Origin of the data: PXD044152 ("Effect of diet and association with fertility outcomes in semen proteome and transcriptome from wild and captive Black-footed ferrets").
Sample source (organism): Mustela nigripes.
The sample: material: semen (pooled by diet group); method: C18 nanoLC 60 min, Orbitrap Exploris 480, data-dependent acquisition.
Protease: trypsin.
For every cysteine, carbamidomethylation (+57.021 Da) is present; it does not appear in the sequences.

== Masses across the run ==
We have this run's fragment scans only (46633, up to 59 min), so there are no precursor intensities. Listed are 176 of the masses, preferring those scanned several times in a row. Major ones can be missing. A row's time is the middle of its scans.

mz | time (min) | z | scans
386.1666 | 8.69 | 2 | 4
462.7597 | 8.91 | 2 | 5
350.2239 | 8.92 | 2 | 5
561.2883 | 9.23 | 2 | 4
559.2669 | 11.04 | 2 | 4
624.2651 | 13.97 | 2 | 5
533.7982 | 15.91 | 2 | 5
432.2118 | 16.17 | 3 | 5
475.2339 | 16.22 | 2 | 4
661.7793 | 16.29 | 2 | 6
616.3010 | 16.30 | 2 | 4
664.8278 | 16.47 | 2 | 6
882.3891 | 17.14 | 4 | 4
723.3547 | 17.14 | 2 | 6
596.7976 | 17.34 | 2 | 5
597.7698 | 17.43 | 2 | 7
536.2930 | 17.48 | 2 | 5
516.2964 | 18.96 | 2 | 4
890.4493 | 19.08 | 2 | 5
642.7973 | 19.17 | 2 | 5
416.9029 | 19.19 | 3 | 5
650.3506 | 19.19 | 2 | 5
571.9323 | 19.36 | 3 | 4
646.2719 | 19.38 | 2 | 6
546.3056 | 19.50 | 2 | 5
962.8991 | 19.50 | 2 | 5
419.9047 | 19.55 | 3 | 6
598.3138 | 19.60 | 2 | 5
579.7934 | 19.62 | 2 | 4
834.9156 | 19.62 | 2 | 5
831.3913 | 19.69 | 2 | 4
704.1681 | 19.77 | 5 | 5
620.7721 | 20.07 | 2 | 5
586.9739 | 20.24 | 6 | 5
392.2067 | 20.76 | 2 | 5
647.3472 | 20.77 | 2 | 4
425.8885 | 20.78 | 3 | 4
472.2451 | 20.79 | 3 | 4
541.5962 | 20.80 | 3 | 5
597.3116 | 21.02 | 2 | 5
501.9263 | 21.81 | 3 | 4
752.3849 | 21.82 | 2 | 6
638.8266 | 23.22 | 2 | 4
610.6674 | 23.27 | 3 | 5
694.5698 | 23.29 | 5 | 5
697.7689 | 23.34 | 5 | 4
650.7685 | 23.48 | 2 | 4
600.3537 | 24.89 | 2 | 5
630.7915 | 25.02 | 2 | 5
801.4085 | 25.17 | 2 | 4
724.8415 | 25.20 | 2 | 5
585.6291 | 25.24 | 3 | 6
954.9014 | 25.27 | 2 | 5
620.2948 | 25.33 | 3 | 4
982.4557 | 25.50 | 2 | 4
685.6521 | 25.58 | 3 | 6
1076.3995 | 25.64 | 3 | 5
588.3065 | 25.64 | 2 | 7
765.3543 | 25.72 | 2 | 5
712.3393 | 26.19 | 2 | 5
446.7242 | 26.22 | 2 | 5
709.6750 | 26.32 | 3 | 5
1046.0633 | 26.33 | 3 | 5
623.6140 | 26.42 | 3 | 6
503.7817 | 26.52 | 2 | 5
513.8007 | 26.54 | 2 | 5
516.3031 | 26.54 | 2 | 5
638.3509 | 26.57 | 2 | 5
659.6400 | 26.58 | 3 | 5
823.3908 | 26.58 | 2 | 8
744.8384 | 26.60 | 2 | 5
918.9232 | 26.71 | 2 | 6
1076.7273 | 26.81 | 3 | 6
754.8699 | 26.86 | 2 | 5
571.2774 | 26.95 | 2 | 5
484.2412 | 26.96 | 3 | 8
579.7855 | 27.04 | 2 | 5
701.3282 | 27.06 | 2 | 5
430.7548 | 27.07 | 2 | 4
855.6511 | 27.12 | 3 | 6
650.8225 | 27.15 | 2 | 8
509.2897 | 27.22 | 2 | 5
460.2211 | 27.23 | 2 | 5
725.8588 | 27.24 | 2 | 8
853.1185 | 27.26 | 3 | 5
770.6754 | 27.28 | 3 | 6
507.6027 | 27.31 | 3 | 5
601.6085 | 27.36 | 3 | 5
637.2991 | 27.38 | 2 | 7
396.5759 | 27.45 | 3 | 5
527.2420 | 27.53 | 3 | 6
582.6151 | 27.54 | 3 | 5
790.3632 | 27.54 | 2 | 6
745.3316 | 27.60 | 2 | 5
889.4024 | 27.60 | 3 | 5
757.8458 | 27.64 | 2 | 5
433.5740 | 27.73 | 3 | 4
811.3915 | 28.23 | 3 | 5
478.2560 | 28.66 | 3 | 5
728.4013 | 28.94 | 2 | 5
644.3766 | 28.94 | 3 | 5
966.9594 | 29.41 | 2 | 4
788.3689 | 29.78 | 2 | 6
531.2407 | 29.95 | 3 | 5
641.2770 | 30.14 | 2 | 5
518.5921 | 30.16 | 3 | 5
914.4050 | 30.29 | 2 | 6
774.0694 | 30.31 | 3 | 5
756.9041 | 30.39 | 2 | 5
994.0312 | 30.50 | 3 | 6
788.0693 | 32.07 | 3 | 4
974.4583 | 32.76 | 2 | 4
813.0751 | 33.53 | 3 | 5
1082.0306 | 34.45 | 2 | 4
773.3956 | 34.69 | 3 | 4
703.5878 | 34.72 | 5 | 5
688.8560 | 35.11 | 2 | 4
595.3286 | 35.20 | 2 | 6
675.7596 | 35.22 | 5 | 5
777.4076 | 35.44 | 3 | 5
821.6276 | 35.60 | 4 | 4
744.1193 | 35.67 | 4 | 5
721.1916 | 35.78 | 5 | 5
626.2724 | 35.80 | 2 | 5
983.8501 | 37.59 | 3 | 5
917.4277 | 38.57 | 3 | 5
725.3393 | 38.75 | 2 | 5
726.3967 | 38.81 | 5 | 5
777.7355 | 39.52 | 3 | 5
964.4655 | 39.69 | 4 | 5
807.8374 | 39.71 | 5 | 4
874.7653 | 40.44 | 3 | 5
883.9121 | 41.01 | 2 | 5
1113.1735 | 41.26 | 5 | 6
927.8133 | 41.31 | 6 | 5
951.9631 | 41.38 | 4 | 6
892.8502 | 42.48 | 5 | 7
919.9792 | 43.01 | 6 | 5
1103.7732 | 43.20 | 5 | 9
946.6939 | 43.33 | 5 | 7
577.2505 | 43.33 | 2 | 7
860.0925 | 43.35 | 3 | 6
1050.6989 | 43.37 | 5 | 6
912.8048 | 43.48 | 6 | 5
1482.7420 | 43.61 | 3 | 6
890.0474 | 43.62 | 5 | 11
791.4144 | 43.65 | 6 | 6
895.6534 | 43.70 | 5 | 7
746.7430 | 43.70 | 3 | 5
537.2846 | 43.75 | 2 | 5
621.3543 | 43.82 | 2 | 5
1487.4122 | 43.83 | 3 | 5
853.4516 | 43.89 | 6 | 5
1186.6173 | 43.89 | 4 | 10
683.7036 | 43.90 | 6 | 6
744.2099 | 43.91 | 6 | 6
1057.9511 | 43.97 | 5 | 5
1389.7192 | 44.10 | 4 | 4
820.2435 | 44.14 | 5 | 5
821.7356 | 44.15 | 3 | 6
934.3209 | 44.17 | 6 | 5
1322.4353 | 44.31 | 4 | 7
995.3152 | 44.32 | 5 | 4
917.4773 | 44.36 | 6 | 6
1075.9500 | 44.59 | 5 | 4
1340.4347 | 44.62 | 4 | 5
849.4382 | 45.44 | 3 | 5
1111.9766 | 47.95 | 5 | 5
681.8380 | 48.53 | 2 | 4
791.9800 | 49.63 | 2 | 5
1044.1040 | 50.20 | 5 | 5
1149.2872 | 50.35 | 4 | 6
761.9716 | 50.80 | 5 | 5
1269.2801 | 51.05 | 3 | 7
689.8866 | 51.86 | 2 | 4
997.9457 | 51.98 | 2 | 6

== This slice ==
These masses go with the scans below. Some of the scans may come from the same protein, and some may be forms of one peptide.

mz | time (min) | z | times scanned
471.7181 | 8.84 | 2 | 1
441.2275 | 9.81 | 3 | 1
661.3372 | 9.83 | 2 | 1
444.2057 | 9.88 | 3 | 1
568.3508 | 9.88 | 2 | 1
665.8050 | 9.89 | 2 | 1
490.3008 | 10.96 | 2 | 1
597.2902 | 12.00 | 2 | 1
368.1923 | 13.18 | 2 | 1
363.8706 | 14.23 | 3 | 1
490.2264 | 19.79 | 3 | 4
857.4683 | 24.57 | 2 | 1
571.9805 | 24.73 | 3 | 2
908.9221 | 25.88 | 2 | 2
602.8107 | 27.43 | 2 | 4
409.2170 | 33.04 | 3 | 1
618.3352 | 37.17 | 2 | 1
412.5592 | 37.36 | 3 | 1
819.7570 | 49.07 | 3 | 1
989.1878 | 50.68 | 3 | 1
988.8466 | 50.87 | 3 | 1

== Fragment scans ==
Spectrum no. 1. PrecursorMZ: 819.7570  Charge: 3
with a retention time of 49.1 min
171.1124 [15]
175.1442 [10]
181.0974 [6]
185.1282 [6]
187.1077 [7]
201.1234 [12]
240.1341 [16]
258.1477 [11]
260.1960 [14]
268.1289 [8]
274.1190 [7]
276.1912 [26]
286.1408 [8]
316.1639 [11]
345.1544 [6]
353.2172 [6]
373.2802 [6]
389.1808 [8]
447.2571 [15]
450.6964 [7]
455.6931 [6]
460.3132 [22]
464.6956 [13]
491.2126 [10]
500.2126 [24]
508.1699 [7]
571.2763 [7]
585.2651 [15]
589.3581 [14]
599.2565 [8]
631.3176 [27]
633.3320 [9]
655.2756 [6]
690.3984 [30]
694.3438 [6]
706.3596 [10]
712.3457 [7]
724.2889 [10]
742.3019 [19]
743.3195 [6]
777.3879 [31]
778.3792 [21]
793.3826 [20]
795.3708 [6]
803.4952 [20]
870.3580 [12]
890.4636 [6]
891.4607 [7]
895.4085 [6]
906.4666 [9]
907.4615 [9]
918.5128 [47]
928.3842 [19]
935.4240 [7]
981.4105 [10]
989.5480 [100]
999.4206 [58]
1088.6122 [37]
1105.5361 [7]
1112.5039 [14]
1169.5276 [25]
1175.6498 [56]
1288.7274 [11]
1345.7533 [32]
Identified fragments: 260.20 y_2 +LK | 373.28 y_3 +I | 460.31 y_4 +S | 589.36 y_5 +E | 690.40 y_6 +T | 918.51 y_8 +DL | 989.55 y_9 +A | 1088.61 y_10 +V | 1175.65 y_11 +S | 1288.73 y_12 +L | 1345.75 y_13 +G | 655.28 b_5 | 742.30 b_6 +S | 928.38 b_7 +W | 464.70 b_7^2 | 999.42 b_8 +A | 500.21 b_8^2 | 1112.50 b_9 +I | 1169.53 b_10 +G | 585.27 b_10^2 | 724.29 b_6-H2O | 455.69 b_7-H2O^2 | 935.42 b_8-CH4SO | 981.41 b_8-H2O | 491.21 b_8-H2O^2 | 171.11 int IG | 185.13 int AI | 187.11 int SV | 201.12 int LS | 274.12 int SW | 286.14 int VAD | 345.15 int SWA
Proposed peptide: M[+15.9949]KDYTSWAIGLSVADLTESILK
Confidence in the match: 0.99

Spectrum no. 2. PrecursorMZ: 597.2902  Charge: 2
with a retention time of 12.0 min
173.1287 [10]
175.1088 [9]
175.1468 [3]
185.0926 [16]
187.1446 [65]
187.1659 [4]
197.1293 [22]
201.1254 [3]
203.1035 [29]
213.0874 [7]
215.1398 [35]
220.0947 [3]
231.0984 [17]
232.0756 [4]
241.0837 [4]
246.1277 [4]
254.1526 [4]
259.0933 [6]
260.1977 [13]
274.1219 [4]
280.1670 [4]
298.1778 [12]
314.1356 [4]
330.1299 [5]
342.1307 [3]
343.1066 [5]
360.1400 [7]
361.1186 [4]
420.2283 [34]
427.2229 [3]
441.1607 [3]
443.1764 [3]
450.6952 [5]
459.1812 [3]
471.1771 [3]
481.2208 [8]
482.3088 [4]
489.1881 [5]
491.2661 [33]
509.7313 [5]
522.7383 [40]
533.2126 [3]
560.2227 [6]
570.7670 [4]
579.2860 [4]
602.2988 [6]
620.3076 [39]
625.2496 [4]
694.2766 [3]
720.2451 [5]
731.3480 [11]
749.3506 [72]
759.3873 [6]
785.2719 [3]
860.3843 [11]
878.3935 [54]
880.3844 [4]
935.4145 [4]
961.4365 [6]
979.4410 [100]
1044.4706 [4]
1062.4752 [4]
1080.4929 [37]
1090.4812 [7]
Identified fragments: 260.20 y_2 +LK | 420.23 y_3 +C | 491.27 y_4 +A | 620.31 y_5 +E | 749.35 y_6 +E | 878.39 y_7 +E | 979.44 y_8 +T | 1080.49 y_9 +T | 215.14 b_2 +LT | 602.30 y_5-H2O | 860.38 y_7-H2O | 961.44 y_8-H2O | 481.22 y_8-H2O^2 | 1062.48 y_9-H2O | 197.13 b_2-H2O | 298.18 b_3-H2O | 427.22 b_4-H2O | 187.14 a_2 | 175.11 int TT-CO | 185.09 int TT-H2O | 203.10 int TT | 213.09 int TE-H2O | 231.10 int TE | 232.08 int AC | 241.08 int EE-H2O | 246.13 int CL-CO | 259.09 int EE | 274.12 int CL | 330.13 int EEA | 342.13 int TEE-H2O | 343.11 int EAC-H2O | 360.14 int TEE | 361.12 int EAC
Proposed peptide: LTTEEEACLK
Confidence in the match: 0.99

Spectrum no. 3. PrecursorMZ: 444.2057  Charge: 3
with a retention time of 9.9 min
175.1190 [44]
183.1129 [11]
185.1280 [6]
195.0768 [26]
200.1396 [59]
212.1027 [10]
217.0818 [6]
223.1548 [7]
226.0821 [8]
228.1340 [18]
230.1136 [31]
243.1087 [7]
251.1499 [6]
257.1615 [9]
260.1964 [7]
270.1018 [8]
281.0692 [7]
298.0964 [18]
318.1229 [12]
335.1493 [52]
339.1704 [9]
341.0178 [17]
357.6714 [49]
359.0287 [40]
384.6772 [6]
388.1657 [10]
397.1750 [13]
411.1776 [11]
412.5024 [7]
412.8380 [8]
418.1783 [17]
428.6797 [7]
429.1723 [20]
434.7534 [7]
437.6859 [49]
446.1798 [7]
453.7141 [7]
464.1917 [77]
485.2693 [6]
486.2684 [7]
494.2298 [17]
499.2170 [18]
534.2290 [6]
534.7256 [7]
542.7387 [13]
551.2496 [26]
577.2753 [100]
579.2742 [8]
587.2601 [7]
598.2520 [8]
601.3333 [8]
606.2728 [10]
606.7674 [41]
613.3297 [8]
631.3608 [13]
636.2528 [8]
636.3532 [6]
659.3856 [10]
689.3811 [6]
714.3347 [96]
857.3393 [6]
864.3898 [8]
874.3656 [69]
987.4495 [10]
Identified fragments: 175.12 y_1 +R | 335.15 y_2 +C | 464.19 y_3 +E | 577.28 y_4 +I | 714.33 y_5 +H | 357.67 y_5^2 | 874.37 y_6 +C | 437.69 y_6^2 | 987.45 y_7 +L | 494.23 y_7^2 | 551.25 y_8^2 +N | 230.11 b_2 +TQ | 318.12 y_2-NH3 | 446.18 y_3-H2O | 857.34 y_6-NH3 | 428.68 y_6-H2O^2 | 429.17 y_6-NH3^2 | 542.74 y_8-NH3^2 | 606.27 y_9-H2O^2 | 606.77 y_9-NH3^2 | 212.10 b_2-H2O | 200.14 int NL-CO | 223.15 int HI-CO | 228.13 int NL | 243.11 int QN | 251.15 int HI | 270.10 int CH-CO | 298.10 int CH | 388.17 int NLC | 411.18 int LCH
Proposed peptide: TQNLCHIECR
Confidence in the match: 0.99

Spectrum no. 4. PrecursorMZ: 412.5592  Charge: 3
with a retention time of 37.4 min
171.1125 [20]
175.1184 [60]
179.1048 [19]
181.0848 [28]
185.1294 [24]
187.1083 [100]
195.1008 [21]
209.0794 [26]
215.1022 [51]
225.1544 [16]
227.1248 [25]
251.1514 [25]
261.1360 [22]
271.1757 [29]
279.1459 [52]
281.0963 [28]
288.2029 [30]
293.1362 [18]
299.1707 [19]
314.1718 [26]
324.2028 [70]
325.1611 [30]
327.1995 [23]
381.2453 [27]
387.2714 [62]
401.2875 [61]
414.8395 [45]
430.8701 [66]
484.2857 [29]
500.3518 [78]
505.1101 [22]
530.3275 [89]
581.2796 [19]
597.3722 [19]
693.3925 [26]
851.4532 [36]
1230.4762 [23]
Identified fragments: 175.12 y_1 +R | 288.20 y_2 +I | 401.29 y_3 +I | 530.33 y_4 +E | 693.39 y_5 +Y | 851.45 y_7 +SA | 215.10 b_2 +DV | 314.17 b_3 +V | 271.18 y_2-NH3 | 187.11 a_2
Proposed peptide: DVVASAYEIIR
Confidence in the match: 0.99

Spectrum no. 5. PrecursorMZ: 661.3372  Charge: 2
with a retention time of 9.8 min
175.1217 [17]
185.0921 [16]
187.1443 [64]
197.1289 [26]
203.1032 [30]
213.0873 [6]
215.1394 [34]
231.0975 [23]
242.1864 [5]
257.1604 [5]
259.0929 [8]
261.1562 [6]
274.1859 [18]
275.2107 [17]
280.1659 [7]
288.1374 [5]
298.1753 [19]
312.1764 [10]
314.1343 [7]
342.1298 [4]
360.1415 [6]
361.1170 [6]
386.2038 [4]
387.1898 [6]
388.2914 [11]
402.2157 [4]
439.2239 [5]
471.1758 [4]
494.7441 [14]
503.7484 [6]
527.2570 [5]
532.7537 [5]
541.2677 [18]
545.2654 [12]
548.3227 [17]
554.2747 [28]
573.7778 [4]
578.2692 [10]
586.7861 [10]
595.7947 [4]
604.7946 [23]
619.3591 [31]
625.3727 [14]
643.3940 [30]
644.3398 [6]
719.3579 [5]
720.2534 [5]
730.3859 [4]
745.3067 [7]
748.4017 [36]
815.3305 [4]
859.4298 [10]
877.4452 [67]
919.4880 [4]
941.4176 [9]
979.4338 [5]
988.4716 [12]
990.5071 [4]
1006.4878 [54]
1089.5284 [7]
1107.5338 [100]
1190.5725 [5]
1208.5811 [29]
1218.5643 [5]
Against scan 2, the neutral mass is about 128.09 Da heavier. Shared peaks include scan 2's b_2. Shifted by that mass: that scan's y_2 to 388.29 (y_3 here), y_3 to 548.32 (y_4 here), y_4 to 619.36 (y_5 here), y_5 to 748.40 (y_6 here), y_6 to 877.45 (y_7 here).
Identified fragments: 275.21 y_2 +KK | 388.29 y_3 +L | 548.32 y_4 +C | 619.36 y_5 +A | 748.40 y_6 +E | 877.45 y_7 +E | 439.22 y_7^2 | 1006.49 y_8 +E | 503.75 y_8^2 | 1107.53 y_9 +T | 554.27 y_9^2 | 1208.58 y_10 +T | 604.79 y_10^2 | 215.14 b_2 +LT | 730.39 y_6-H2O | 859.43 y_7-H2O | 988.47 y_8-H2O | 494.74 y_8-H2O^2 | 1089.53 y_9-H2O | 545.27 y_9-H2O^2 | 1190.57 y_10-H2O | 595.79 y_10-H2O^2 | 197.13 b_2-H2O | 298.18 b_3-H2O | 187.14 a_2 | 185.09 int TT-H2O | 203.10 int TT | 213.09 int TE-H2O | 231.10 int TE | 242.19 int LK | 259.09 int EE | 342.13 int TEE-H2O | 360.14 int TEE | 361.12 int EAC | 402.22 int CLK
Proposed peptide: LTTEEEACLKK
Confidence in the match: 0.99

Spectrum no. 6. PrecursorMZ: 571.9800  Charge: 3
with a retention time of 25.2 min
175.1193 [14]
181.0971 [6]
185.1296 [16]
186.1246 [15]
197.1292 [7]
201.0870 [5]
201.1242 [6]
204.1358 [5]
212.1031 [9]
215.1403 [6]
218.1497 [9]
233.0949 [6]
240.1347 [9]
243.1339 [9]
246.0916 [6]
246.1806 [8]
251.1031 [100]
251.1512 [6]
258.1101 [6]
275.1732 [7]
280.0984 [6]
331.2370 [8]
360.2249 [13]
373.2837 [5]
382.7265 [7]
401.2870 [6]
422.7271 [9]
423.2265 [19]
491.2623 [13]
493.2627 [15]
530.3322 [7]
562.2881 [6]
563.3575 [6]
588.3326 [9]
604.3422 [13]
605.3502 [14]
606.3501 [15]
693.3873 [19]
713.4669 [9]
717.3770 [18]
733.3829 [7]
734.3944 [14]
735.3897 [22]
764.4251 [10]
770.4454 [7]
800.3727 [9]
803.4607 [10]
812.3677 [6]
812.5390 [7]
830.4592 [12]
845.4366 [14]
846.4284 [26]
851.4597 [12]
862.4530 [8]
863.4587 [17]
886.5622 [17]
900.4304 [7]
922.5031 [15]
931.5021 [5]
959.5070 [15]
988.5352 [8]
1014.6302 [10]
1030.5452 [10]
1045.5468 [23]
Compared with scan 4, this peptide measures about 478.26 Da heavier. Shared peaks include that scan's y_1, y_3, y_4, y_5 and y_7.
Identified fragments: 175.12 y_1 +R | 401.29 y_3 +II | 530.33 y_4 +E | 693.39 y_5 +Y | 764.43 y_6 +A | 851.46 y_7 +S | 922.50 y_8 +A | 863.46 b_8 | 186.12 a_2
Proposed peptide: NVHKDVVASAYEIIR
Confidence in the match: 0.90
Likely co-fragmented peptide: LAELEEALQK, 2+, precursor 572.32. Ions: 185.13 b_2 | 275.17 y_2 | 588.33 y_5 | 717.38 y_6 | 830.46 y_7 | 959.51 y_8 | 1030.55 y_9

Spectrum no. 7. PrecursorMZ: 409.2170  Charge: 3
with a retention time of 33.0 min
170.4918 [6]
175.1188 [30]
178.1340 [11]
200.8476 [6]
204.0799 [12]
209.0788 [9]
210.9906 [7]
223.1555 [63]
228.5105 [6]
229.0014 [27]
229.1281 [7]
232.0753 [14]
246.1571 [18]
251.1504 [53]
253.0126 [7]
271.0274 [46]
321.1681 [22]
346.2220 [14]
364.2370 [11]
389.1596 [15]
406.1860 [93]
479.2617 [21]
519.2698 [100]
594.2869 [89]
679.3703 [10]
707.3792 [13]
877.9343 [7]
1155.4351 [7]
Identified fragments: 175.12 y_1 +R | 246.16 y_2 +A | 406.19 y_3 +C | 519.27 y_4 +L | 251.15 b_2 +HI | 364.24 b_3 +L | 479.26 b_4 +D | 594.29 b_5 +D | 707.38 b_6 +I | 229.13 y_2-NH3 | 389.16 y_3-NH3 | 346.22 b_3-H2O | 223.16 a_2 | 204.08 int CA-CO | 232.08 int CA
Proposed peptide: HILDDILCAR
Confidence in the match: 0.99

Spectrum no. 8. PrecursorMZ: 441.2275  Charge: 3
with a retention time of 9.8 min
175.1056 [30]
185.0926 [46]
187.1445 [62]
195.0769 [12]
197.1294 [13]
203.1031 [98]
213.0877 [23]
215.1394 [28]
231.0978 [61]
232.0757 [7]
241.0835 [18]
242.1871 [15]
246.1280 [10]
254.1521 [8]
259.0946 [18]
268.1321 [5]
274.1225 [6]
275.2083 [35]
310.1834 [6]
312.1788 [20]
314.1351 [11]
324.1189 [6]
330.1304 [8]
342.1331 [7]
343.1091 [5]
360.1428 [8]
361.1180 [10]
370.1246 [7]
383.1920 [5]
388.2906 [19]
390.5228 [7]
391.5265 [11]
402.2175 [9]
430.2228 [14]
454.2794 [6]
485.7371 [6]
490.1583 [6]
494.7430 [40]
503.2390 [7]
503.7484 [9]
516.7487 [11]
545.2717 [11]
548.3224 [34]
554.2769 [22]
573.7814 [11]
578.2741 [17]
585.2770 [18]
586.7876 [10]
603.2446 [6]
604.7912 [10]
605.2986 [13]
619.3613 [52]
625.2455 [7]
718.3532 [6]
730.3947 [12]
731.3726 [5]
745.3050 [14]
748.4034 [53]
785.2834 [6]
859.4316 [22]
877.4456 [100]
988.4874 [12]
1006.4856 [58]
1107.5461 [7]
Same neutral mass as scan 5, at another charge and at about the same time. Shared peaks include that scan's y_5, y_6, y_7, y_8, y_8^2, y_9, y_9^2 and y_10^2.
Identified fragments: 275.21 y_2 +KK | 388.29 y_3 +L | 548.32 y_4 +C | 619.36 y_5 +A | 310.18 y_5^2 | 748.40 y_6 +E | 877.45 y_7 +E | 1006.49 y_8 +E | 503.75 y_8^2 | 1107.55 y_9 +T | 554.28 y_9^2 | 604.79 y_10^2 +T | 215.14 b_2 +LT | 730.39 y_6-H2O | 731.37 y_6-NH3 | 859.43 y_7-H2O | 430.22 y_7-H2O^2 | 988.49 y_8-H2O | 494.74 y_8-H2O^2 | 545.27 y_9-H2O^2 | 197.13 b_2-H2O | 187.14 a_2 | 185.09 int TT-H2O | 203.10 int TT | 213.09 int TE-H2O | 231.10 int TE | 232.08 int AC | 241.08 int EE-H2O | 242.19 int LK | 246.13 int CL-CO | 259.09 int EE | 274.12 int CL | 330.13 int EEA | 342.13 int TEE-H2O | 343.11 int EAC-H2O | 360.14 int TEE | 361.12 int EAC | 402.22 int CLK | 490.16 int EEAC | 605.30 y_10^2 iso1
Proposed peptide: LTTEEEACLKK
Confidence in the match: 0.99

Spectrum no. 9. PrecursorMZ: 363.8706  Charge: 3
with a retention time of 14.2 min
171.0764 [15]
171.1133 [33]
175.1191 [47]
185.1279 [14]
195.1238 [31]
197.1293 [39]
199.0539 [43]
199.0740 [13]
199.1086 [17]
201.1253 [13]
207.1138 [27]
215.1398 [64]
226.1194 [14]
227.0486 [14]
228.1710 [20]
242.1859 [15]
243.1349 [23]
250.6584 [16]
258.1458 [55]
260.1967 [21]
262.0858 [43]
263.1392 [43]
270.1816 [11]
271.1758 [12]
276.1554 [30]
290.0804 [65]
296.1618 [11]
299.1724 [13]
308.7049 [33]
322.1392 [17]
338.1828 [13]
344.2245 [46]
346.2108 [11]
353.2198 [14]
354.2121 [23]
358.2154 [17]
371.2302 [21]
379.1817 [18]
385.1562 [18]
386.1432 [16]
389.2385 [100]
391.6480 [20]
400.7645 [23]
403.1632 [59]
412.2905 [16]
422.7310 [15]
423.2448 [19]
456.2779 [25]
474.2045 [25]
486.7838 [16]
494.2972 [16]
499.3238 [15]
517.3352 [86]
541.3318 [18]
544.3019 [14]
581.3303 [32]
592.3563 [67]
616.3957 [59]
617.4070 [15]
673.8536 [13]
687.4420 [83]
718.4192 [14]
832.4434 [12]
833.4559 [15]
Identified fragments: 276.16 y_2 +EK | 389.24 y_3 +L | 195.12 y_3^2 | 517.34 y_4 +K | 616.40 y_5 +V | 308.70 y_5^2 | 687.44 y_6 +A | 344.22 y_6^2 | 400.76 y_7^2 +L | 290.08 b_2 +CE | 403.16 b_3 +L | 474.20 b_4 +A | 258.15 y_2-H2O | 371.23 y_3-H2O | 499.32 y_4-H2O | 250.66 y_4-NH3^2 | 456.28 y_8-H2O^2 | 385.16 b_3-H2O | 262.09 a_2 | 171.11 int AV | 185.13 int LA | 215.14 int EL-CO | 228.17 int VK | 242.19 int KL | 243.13 int EL | 412.29 int LAVK
Proposed peptide: CELAVKLEK
Confidence in the match: 0.99

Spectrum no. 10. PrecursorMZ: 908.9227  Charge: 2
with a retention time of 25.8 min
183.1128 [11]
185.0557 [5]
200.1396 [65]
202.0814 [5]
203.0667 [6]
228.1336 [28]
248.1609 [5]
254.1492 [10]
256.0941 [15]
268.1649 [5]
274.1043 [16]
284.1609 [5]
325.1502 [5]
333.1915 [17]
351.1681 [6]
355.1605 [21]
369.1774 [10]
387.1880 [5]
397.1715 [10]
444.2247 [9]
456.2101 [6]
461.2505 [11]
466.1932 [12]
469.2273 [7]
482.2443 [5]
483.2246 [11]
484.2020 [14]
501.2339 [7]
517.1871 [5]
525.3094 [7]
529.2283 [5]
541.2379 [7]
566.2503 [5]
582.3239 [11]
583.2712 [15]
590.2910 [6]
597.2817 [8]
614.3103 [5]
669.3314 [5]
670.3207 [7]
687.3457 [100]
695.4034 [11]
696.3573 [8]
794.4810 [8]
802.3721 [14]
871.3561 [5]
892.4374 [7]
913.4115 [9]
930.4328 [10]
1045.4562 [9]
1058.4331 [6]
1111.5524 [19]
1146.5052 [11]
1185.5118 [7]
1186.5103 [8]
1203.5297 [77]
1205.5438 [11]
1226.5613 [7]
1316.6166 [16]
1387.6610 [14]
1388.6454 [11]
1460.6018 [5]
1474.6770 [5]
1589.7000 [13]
Identified fragments: 333.19 y_2 +WK | 461.25 y_3 +Q | 590.29 y_4 +E | 687.35 y_5 +P | 802.37 y_6 +D | 930.43 y_7 +Q | 1045.46 y_8 +D | 1146.51 y_9 +T | 1203.53 y_10 +G | 1316.62 y_11 +I | 1387.66 y_12 +A | 1474.68 y_13 +S | 1589.70 y_14 +N[+0.9840] | 228.13 b_2 +NL | 501.23 b_5 +N[+0.9840]SA | 614.31 b_6 +I | 444.22 y_3-NH3 | 669.33 y_5-H2O | 670.32 y_5-NH3 | 913.41 y_7-NH3 | 1185.51 y_10-H2O | 1186.51 y_10-NH3 | 325.15 b_3-H2O | 483.22 b_5-H2O | 484.20 b_5-NH3 | 597.28 b_6-NH3 | 200.14 a_2 | 185.06 int N[+0.9840]S-H2O | 203.07 int N[+0.9840]S | 256.09 int N[+0.9840]SA-H2O | 274.10 int N[+0.9840]SA | 355.16 int PEQ | 387.19 int LN[+0.9840]SA | 541.24 int PEQW
Proposed peptide: NLN[+0.9840]SAIGTDQDPEQWK
Confidence in the match: 0.99

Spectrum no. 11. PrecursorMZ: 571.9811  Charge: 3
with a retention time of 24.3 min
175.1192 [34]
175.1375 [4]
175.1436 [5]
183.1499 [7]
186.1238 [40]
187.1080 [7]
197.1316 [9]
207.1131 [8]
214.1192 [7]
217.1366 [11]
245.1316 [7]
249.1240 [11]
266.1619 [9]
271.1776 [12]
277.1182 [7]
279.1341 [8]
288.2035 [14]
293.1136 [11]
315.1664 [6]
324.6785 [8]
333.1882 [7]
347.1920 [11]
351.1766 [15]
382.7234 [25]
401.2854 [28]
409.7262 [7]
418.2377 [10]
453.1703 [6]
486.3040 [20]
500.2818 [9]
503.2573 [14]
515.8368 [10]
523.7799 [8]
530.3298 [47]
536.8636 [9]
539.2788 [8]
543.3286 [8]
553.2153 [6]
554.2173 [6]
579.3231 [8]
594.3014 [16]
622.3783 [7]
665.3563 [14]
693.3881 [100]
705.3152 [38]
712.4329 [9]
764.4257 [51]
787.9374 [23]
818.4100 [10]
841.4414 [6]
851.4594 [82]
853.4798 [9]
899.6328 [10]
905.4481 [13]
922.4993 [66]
Same precursor as scan 6. The peaks in common include scan 6's y_1, y_3, y_4, y_5, y_6, y_7 and y_8.
Identified fragments: 175.12 y_1 +R | 288.20 y_2 +I | 401.29 y_3 +I | 530.33 y_4 +E | 693.39 y_5 +Y | 764.43 y_6 +A | 382.72 y_6^2 | 851.46 y_7 +S | 922.50 y_8 +A | 214.12 b_2 +NV | 351.18 b_3 +H | 594.30 b_5 +KD | 347.19 b_6^2 +V | 271.18 y_2-NH3 | 186.12 a_2 | 266.16 int HK | 293.11 int YE
Proposed peptide: NVHKDVVASAYEIIR
Confidence in the match: 0.99

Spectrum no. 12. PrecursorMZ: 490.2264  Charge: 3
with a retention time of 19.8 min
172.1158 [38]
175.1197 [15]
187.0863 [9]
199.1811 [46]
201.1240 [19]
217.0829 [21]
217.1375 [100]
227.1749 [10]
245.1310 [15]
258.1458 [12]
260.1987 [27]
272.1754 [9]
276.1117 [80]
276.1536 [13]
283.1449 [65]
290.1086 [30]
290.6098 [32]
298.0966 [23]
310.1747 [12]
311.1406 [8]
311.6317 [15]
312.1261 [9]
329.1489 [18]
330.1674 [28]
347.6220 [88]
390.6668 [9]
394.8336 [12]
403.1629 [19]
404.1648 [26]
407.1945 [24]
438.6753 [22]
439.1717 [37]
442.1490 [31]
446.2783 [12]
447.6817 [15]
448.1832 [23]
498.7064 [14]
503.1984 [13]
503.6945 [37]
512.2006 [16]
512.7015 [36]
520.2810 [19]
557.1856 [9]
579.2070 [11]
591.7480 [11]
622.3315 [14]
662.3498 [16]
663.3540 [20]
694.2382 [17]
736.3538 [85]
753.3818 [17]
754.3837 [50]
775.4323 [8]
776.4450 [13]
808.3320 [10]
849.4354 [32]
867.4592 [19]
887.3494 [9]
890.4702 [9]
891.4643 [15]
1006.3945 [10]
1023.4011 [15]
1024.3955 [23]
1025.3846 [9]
Identified fragments: 260.20 y_2 +LK | 446.28 y_3 +W | 662.35 y_5 +SE | 775.43 y_6 +L | 890.47 y_7 +D | 298.10 b_2 +HC | 442.15 b_4 +SG | 579.21 b_5 +H | 290.11 b_5^2 | 694.24 b_6 +D | 347.62 b_6^2 | 404.16 b_7^2 +L | 447.68 b_8^2 +S | 1023.40 b_9 +E | 512.20 b_9^2 | 438.68 b_8-H2O^2 | 503.20 b_9-H2O^2 | 330.17 int LSE | 403.16 int SEW
Proposed peptide: HCSGHDLSEWLK
Confidence in the match: 0.99
Likely co-fragmented peptide: MLSEIMEK, 2+, precursor 490.74. Ions: 245.13 b_2 | 276.15 y_2 | 407.19 y_3 | 520.28 y_4 | 736.35 y_6 | 849.44 y_7

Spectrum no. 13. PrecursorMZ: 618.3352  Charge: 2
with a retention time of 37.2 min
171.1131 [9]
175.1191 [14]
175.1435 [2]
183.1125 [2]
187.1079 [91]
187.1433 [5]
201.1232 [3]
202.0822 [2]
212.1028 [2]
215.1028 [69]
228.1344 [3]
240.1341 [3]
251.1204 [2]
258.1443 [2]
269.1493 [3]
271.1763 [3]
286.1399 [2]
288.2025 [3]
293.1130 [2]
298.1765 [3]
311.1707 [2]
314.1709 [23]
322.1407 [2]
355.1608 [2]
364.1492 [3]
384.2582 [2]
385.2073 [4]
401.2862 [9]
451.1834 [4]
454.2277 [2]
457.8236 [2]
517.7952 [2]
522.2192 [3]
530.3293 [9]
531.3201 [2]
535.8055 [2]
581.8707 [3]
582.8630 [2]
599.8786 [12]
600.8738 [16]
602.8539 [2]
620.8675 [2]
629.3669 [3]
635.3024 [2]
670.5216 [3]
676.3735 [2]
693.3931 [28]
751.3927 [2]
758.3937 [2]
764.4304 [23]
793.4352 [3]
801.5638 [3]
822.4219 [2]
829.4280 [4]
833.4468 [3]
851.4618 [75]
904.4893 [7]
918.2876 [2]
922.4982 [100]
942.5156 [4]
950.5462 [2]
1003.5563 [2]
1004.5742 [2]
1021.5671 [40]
The same neutral mass as scan 4, in a different charge state and at about the same time. The peaks in common include scan 4's b_2, b_3, y_1, y_2, y_3, y_4, y_5 and y_7.
Identified fragments: 175.12 y_1 +R | 288.20 y_2 +I | 401.29 y_3 +I | 530.33 y_4 +E | 693.39 y_5 +Y | 764.43 y_6 +A | 851.46 y_7 +S | 922.50 y_8 +A | 1021.57 y_9 +V | 215.10 b_2 +DV | 314.17 b_3 +V | 385.21 b_4 +A | 271.18 y_2-NH3 | 384.26 y_3-NH3 | 833.45 y_7-H2O | 904.49 y_8-H2O | 1003.56 y_9-H2O | 454.23 b_5-H2O | 187.11 a_2 | 240.13 int VAS-H2O | 258.14 int VAS | 293.11 int YE | 322.14 int SAY | 364.15 int AYE | 451.18 int SAYE
Proposed peptide: DVVASAYEIIR
Confidence in the match: 0.99
Likely co-fragmented peptide: IGGVQQDTILAEGLHFR, 3+, precursor 618.67. Ions: 171.11 b_2 | 228.13 b_3 | 758.39 y_6 | 829.43 y_7 | 942.52 y_8

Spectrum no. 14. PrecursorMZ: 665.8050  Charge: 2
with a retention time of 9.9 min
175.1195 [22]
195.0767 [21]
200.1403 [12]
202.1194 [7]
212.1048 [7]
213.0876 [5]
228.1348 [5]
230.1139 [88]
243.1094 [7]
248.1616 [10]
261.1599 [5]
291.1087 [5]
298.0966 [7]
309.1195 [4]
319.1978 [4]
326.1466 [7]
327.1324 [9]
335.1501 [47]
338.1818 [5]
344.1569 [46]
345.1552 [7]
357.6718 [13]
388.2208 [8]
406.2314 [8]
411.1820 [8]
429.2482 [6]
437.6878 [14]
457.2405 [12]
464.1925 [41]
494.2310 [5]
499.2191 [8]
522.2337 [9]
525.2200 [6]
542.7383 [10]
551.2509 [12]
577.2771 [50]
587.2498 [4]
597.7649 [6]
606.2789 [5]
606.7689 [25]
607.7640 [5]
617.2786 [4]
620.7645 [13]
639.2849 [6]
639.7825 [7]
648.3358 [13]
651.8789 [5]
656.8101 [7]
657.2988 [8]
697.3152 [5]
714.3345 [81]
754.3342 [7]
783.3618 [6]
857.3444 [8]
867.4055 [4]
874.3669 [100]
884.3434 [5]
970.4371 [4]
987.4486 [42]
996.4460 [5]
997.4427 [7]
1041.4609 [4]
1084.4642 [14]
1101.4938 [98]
Same neutral mass as scan 3, in a different charge state and at about the same time. Recurring here: scan 3's y_4, y_5, y_5^2, y_6, y_6^2, y_7, y_7^2 and y_8^2.
Identified fragments: 175.12 y_1 +R | 335.15 y_2 +C | 464.19 y_3 +E | 577.28 y_4 +I | 714.33 y_5 +H | 357.67 y_5^2 | 874.37 y_6 +C | 437.69 y_6^2 | 987.45 y_7 +L | 494.23 y_7^2 | 1101.49 y_8 +N | 551.25 y_8^2 | 230.11 b_2 +TQ | 344.16 b_3 +N | 457.24 b_4 +L | 617.28 b_5 +C | 754.33 b_6 +H | 697.32 y_5-NH3 | 857.34 y_6-NH3 | 1084.46 y_8-NH3 | 542.74 y_8-NH3^2 | 606.28 y_9-H2O^2 | 606.77 y_9-NH3^2 | 212.10 b_2-H2O | 213.09 b_2-NH3 | 326.15 b_3-H2O | 327.13 b_3-NH3 | 202.12 a_2 | 429.25 a_4 | 200.14 int NL-CO | 228.13 int NL | 243.11 int QN | 298.10 int CH | 411.18 int LCH
Proposed peptide: TQNLCHIECR
Confidence in the match: 0.99

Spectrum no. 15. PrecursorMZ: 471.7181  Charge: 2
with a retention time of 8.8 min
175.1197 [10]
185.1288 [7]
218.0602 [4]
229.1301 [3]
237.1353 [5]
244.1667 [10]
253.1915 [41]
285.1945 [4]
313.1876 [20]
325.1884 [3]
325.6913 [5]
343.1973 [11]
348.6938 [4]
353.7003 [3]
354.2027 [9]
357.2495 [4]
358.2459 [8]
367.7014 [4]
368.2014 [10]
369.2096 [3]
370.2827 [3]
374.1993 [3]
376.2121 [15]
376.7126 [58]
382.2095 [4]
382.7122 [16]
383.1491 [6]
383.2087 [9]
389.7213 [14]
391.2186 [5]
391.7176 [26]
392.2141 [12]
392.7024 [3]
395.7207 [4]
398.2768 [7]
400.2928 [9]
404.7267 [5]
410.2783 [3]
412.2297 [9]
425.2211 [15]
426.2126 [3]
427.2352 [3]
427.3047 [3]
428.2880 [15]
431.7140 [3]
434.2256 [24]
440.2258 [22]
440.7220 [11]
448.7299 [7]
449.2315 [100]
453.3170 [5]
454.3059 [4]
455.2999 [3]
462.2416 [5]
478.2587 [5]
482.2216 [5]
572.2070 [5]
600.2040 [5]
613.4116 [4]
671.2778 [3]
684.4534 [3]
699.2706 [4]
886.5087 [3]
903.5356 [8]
Identified fragments: nothing assigned
Proposed peptide: none found

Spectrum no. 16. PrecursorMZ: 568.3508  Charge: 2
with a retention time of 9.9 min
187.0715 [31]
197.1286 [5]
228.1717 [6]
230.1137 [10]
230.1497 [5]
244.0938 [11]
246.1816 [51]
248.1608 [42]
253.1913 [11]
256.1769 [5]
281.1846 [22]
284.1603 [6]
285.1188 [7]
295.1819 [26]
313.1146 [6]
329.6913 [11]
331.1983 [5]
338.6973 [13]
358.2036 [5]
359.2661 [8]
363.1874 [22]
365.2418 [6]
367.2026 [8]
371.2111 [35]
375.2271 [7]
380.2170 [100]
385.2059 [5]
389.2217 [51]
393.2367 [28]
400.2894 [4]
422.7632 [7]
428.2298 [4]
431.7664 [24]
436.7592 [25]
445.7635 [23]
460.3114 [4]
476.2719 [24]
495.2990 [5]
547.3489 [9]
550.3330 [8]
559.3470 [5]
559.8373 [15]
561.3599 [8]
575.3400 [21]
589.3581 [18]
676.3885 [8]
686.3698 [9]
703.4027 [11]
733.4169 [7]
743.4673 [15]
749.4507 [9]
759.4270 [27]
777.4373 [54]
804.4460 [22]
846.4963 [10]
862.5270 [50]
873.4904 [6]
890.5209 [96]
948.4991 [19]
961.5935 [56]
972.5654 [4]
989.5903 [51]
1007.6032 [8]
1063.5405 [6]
Identified fragments: 246.18 y_2 +VK | 359.27 y_3 +L | 460.31 y_4 +T | 547.35 y_5 +S | 743.47 y_7 +PV | 256.18 b_2 +RV | 393.24 b_3 +H | 589.36 b_5 +PV | 295.18 b_5^2 | 676.39 b_6 +S | 338.70 b_6^2 | 777.44 b_7 +T | 389.22 b_7^2 | 890.52 b_8 +L | 445.76 b_8^2 | 989.59 b_9 +V | 495.30 b_9^2 | 228.17 y_2-H2O | 375.23 b_3-H2O | 329.69 b_6-H2O^2 | 759.43 b_7-H2O | 380.22 b_7-H2O^2 | 873.49 b_8-NH3 | 436.76 b_8-H2O^2 | 972.57 b_9-NH3 | 365.24 a_3 | 561.36 a_5 | 862.53 a_8 | 961.59 a_9 | 559.35 p-H2O^2 | 559.84 p-NH3^2 | 197.13 int PV | 284.16 int PVS | 385.21 int PVST
Proposed peptide: RVHPVSTLVK
Confidence in the match: 0.99
Likely co-fragmented peptide: ADGSTQVIDTK, 2+, precursor 567.79. Ions: 187.07 b_2 | 244.09 b_3 | 248.16 y_2 | 363.19 y_3 | 476.27 y_4 | 575.34 y_5 | 703.40 y_6 | 804.45 y_7 | 948.50 y_9

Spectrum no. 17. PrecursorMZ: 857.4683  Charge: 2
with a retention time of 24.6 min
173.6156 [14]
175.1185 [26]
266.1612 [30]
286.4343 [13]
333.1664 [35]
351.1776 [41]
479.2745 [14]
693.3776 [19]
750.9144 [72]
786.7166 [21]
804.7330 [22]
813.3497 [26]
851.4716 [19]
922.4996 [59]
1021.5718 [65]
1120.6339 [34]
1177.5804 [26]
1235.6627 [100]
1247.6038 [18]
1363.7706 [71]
Same neutral mass as scan 11, in a different charge state and at about the same time. The peaks in common include scan 11's b_3, y_1, y_7 and y_8.
Identified fragments: 175.12 y_1 +R | 851.47 y_7 | 922.50 y_8 +A | 1021.57 y_9 +V | 1120.63 y_10 +V | 1235.66 y_11 +D | 1363.77 y_12 +K | 750.91 y_13^2 +H | 351.18 b_3 +NVH | 479.27 b_4 +K | 693.38 b_6 +DV | 333.17 b_3-H2O | 266.16 int HK
Proposed peptide: NVHKDVVASAYEIIR
Confidence in the match: 0.99

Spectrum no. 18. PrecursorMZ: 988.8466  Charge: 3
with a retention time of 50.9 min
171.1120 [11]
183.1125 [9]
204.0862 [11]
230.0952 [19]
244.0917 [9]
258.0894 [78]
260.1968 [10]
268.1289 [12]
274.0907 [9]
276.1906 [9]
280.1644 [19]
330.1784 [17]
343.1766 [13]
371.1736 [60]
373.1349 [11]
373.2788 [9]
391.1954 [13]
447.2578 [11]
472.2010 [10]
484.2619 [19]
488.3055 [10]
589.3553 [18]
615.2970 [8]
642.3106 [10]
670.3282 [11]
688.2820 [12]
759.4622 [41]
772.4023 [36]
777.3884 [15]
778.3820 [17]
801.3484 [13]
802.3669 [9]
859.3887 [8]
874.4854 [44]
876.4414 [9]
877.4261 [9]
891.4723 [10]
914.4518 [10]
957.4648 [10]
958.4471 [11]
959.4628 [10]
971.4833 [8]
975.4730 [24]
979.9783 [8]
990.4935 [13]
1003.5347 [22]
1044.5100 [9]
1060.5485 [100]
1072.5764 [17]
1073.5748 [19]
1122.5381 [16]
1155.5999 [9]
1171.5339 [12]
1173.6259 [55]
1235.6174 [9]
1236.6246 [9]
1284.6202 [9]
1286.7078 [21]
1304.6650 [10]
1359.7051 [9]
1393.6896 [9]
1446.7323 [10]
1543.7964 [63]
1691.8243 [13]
Identified fragments: 260.20 y_2 +IK | 373.28 y_3 +L | 488.31 y_4 +D | 589.36 y_5 +T | 759.46 y_7 +GI | 874.49 y_8 +N[+0.9840] | 1003.53 y_9 +E | 1060.55 y_10 +G | 1173.63 y_11 +L | 1286.71 y_12 +I | 1446.73 y_13 +C | 1543.80 y_14 +P | 772.40 y_14^2 | 171.11 b_2 +GL | 391.20 b_4 +YG | 975.47 b_9 | 1122.54 b_10 +F | 1235.62 b_11 +L | 859.39 b_8-NH3 | 957.46 b_9-H2O | 958.45 b_9-NH3 | 1304.67 b_12-H2O | 230.10 int PC-CO | 244.09 int NE | 258.09 int PC | 371.17 int PCI | 373.13 int NEE | 447.26 int LYGI | 472.20 int NEEV | 1236.62 b_11 iso1
Proposed peptide: GLYGINEEVFLSVPCILGEN[+0.9840]GITDLIK
Confidence in the match: 0.99

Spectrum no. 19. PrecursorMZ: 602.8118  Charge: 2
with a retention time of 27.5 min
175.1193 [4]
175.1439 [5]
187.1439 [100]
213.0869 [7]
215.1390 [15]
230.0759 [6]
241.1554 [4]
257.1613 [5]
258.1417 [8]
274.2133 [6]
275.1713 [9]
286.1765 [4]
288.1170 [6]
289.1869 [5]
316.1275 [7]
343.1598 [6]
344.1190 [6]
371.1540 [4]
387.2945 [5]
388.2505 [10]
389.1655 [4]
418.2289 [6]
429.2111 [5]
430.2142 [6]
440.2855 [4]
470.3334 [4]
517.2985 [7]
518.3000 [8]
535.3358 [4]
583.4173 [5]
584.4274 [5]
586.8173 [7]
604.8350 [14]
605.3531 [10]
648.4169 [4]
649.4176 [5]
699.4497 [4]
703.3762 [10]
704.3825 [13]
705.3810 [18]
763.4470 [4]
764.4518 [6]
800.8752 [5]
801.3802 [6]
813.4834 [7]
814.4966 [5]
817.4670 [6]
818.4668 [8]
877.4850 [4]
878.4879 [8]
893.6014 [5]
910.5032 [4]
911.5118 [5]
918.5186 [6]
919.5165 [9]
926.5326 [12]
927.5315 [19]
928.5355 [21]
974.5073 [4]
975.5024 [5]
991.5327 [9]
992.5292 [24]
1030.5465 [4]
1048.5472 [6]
Identified fragments: 275.17 y_2 +QK | 388.25 y_3 +I | 517.30 y_4 +E | 703.38 y_5 +W | 288.12 b_3 +SAE | 389.17 b_4 +T | 257.16 y_2-H2O | 258.14 y_2-NH3 | 371.15 b_4-H2O
Proposed peptide: SAETLWEIQK
Confidence in the match: 0.90

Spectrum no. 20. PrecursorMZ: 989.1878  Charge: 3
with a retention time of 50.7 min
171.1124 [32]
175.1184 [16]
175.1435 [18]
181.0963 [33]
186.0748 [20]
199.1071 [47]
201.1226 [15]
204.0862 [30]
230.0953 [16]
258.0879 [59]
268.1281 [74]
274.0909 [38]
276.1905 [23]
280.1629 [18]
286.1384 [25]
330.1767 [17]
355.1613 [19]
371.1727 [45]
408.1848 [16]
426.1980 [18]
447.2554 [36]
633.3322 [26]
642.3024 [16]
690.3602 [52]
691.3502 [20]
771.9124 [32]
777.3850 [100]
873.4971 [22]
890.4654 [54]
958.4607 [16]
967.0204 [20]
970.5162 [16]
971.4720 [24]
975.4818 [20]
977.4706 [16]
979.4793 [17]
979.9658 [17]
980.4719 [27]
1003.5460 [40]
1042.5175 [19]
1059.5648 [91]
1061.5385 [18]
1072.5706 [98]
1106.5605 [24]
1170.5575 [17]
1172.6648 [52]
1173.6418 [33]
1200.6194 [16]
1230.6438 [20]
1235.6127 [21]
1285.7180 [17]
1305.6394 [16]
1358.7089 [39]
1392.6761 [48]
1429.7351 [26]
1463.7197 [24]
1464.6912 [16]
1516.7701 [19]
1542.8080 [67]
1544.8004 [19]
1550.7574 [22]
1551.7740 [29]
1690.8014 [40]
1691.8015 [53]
Identified fragments: 873.50 y_8 | 1059.56 y_10 +GE | 1172.66 y_11 +L | 1285.72 y_12 +I | 1542.81 y_14 +PC | 771.91 y_14^2 | 1230.64 y_22^2 | 171.11 b_2 +GL | 975.48 b_9 | 1235.61 b_11 +FL | 958.46 b_9-NH3 | 1305.64 b_12-NH3 | 371.17 int PCI | 447.26 int LYGI
Proposed peptide: GLYGINEEVFLSVPCILGENGITDLIK at M+2
Confidence in the match: 0.90

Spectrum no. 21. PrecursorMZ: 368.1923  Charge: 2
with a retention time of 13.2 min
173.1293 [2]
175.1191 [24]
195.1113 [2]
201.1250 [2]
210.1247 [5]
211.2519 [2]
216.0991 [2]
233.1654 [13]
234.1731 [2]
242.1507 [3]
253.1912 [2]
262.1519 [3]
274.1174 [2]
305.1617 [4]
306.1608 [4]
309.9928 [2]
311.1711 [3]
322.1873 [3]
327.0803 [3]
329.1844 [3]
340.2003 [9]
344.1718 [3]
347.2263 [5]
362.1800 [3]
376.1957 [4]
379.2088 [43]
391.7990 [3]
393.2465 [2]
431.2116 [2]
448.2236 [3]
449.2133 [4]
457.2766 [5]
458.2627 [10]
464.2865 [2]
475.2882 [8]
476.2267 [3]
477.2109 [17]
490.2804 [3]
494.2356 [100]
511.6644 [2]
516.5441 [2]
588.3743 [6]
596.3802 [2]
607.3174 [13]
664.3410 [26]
Identified fragments: 175.12 y_1 +R | 322.19 y_2 +F | 379.21 y_3 +G | 494.24 y_4 +N[+0.9840] | 607.32 y_5 +L | 664.34 y_6 +G | 242.15 b_3 +AGL | 305.16 y_2-NH3 | 362.18 y_3-NH3 | 476.23 y_4-H2O | 477.21 y_4-NH3
Proposed peptide: AGLN[+0.9840]GFR
Confidence in the match: 0.99

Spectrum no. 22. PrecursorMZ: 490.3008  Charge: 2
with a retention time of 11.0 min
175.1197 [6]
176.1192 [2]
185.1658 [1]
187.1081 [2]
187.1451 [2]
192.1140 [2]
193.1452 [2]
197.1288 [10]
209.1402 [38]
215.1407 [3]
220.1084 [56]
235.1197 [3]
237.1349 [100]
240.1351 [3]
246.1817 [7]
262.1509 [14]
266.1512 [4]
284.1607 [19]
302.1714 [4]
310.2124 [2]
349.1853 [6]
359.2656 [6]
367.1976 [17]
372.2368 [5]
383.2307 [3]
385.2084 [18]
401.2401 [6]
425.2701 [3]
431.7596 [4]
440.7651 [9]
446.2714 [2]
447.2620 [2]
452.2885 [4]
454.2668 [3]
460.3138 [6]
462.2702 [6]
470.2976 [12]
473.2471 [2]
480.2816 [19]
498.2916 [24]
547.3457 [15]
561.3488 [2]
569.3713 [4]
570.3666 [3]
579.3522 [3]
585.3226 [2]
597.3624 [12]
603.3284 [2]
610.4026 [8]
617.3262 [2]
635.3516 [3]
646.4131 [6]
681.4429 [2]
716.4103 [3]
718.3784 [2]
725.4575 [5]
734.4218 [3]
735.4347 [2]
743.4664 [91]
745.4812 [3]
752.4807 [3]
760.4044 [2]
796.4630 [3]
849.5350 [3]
Against scan 16, the neutral mass is about 156.10 Da lighter. Recurring here: scan 16's y_2, y_3, y_4, y_5 and y_7. Moved by the same mass: scan 16's b_3 to 237.13 (b_2 here), b_8 to 734.42 (b_7 here).
Identified fragments: 246.18 y_2 +VK | 359.27 y_3 +L | 460.31 y_4 +T | 547.35 y_5 +S | 646.41 y_6 +V | 743.47 y_7 +P | 372.24 y_7^2 | 440.77 y_8^2 +H | 237.13 b_2 +VH | 734.42 b_7 | 725.46 y_7-H2O | 431.76 y_8-H2O^2 | 603.33 b_6-H2O | 716.41 b_7-H2O | 209.14 a_2 | 187.11 int VS | 187.15 int TL-CO | 197.13 int PV | 215.14 int TL | 235.12 int HP | 266.15 int PVS-H2O | 284.16 int PVS | 302.17 int STL | 385.21 int PVST | 401.24 int VSTL | 498.29 int PVSTL | 597.36 int PVSTLV
Proposed peptide: VHPVSTLVK
Confidence in the match: 0.99

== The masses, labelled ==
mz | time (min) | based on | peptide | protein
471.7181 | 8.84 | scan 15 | unknown | -
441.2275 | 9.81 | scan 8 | LTTEEEACLKK | L-lactate dehydrogenase (A0A8U0NHL0)
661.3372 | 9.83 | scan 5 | LTTEEEACLKK | L-lactate dehydrogenase (A0A8U0NHL0)
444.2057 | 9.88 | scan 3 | TQNLCHIECR | Sperm acrosome associated 5 (M3YPS2)
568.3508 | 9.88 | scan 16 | RVHPVSTLVK | L-lactate dehydrogenase (A0A8U0NHL0)
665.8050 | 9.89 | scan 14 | TQNLCHIECR | Sperm acrosome associated 5 (M3YPS2)
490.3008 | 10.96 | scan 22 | VHPVSTLVK | L-lactate dehydrogenase (A0A8U0NHL0)
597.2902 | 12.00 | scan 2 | LTTEEEACLK | L-lactate dehydrogenase (A0A8U0NHL0)
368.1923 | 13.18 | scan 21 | AGLN[+0.9840]GFR | Sperm acrosome associated 5 (M3YPS2)
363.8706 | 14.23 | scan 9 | CELAVKLEK | Sperm acrosome associated 5 (M3YPS2)
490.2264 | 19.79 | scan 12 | HCSGHDLSEWLK | Sperm acrosome associated 5 (M3YPS2)
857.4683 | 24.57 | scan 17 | NVHKDVVASAYEIIR | L-lactate dehydrogenase (A0A8U0NHL0)
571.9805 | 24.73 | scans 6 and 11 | NVHKDVVASAYEIIR | L-lactate dehydrogenase (A0A8U0NHL0)
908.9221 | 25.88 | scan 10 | NLN[+0.9840]SAIGTDQDPEQWK | L-lactate dehydrogenase (A0A8U0NHL0)
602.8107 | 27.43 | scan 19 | SAETLWEIQK | L-lactate dehydrogenase (A0A8U0NHL0)
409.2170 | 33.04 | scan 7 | HILDDILCAR | Sperm acrosome associated 5 (M3YPS2)
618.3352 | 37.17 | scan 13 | DVVASAYEIIR | L-lactate dehydrogenase (A0A8U0NHL0)
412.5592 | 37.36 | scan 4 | DVVASAYEIIR | L-lactate dehydrogenase (A0A8U0NHL0)
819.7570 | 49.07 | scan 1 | M[+15.9949]KDYTSWAIGLSVADLTESILK | L-lactate dehydrogenase (A0A8U0NHL0)
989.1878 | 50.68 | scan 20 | GLYGINEEVFLSVPCILGENGITDLIK at M+2 | L-lactate dehydrogenase (A0A8U0NHL0)
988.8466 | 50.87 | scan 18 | GLYGINEEVFLSVPCILGEN[+0.9840]GITDLIK | L-lactate dehydrogenase (A0A8U0NHL0)

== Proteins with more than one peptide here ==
- Scans 1, 2, 4, 5, 6, 8, 10, 11, 13, 16, 17, 18, 19, 20 and 22: 10 peptides of L-lactate dehydrogenase (LOC101686916, A0A8U0NHL0, Mustela putorius). These scans cover residues 256-308, 312-348 and 351-371 of its 375 residues.
- Scans 3, 7, 9, 12, 14 and 21: 5 peptides of Sperm acrosome associated 5 (M3YPS2, Mustela putorius). These scans cover residues 52-67, 117-126, 132-141 and 159-170 of its 179 residues.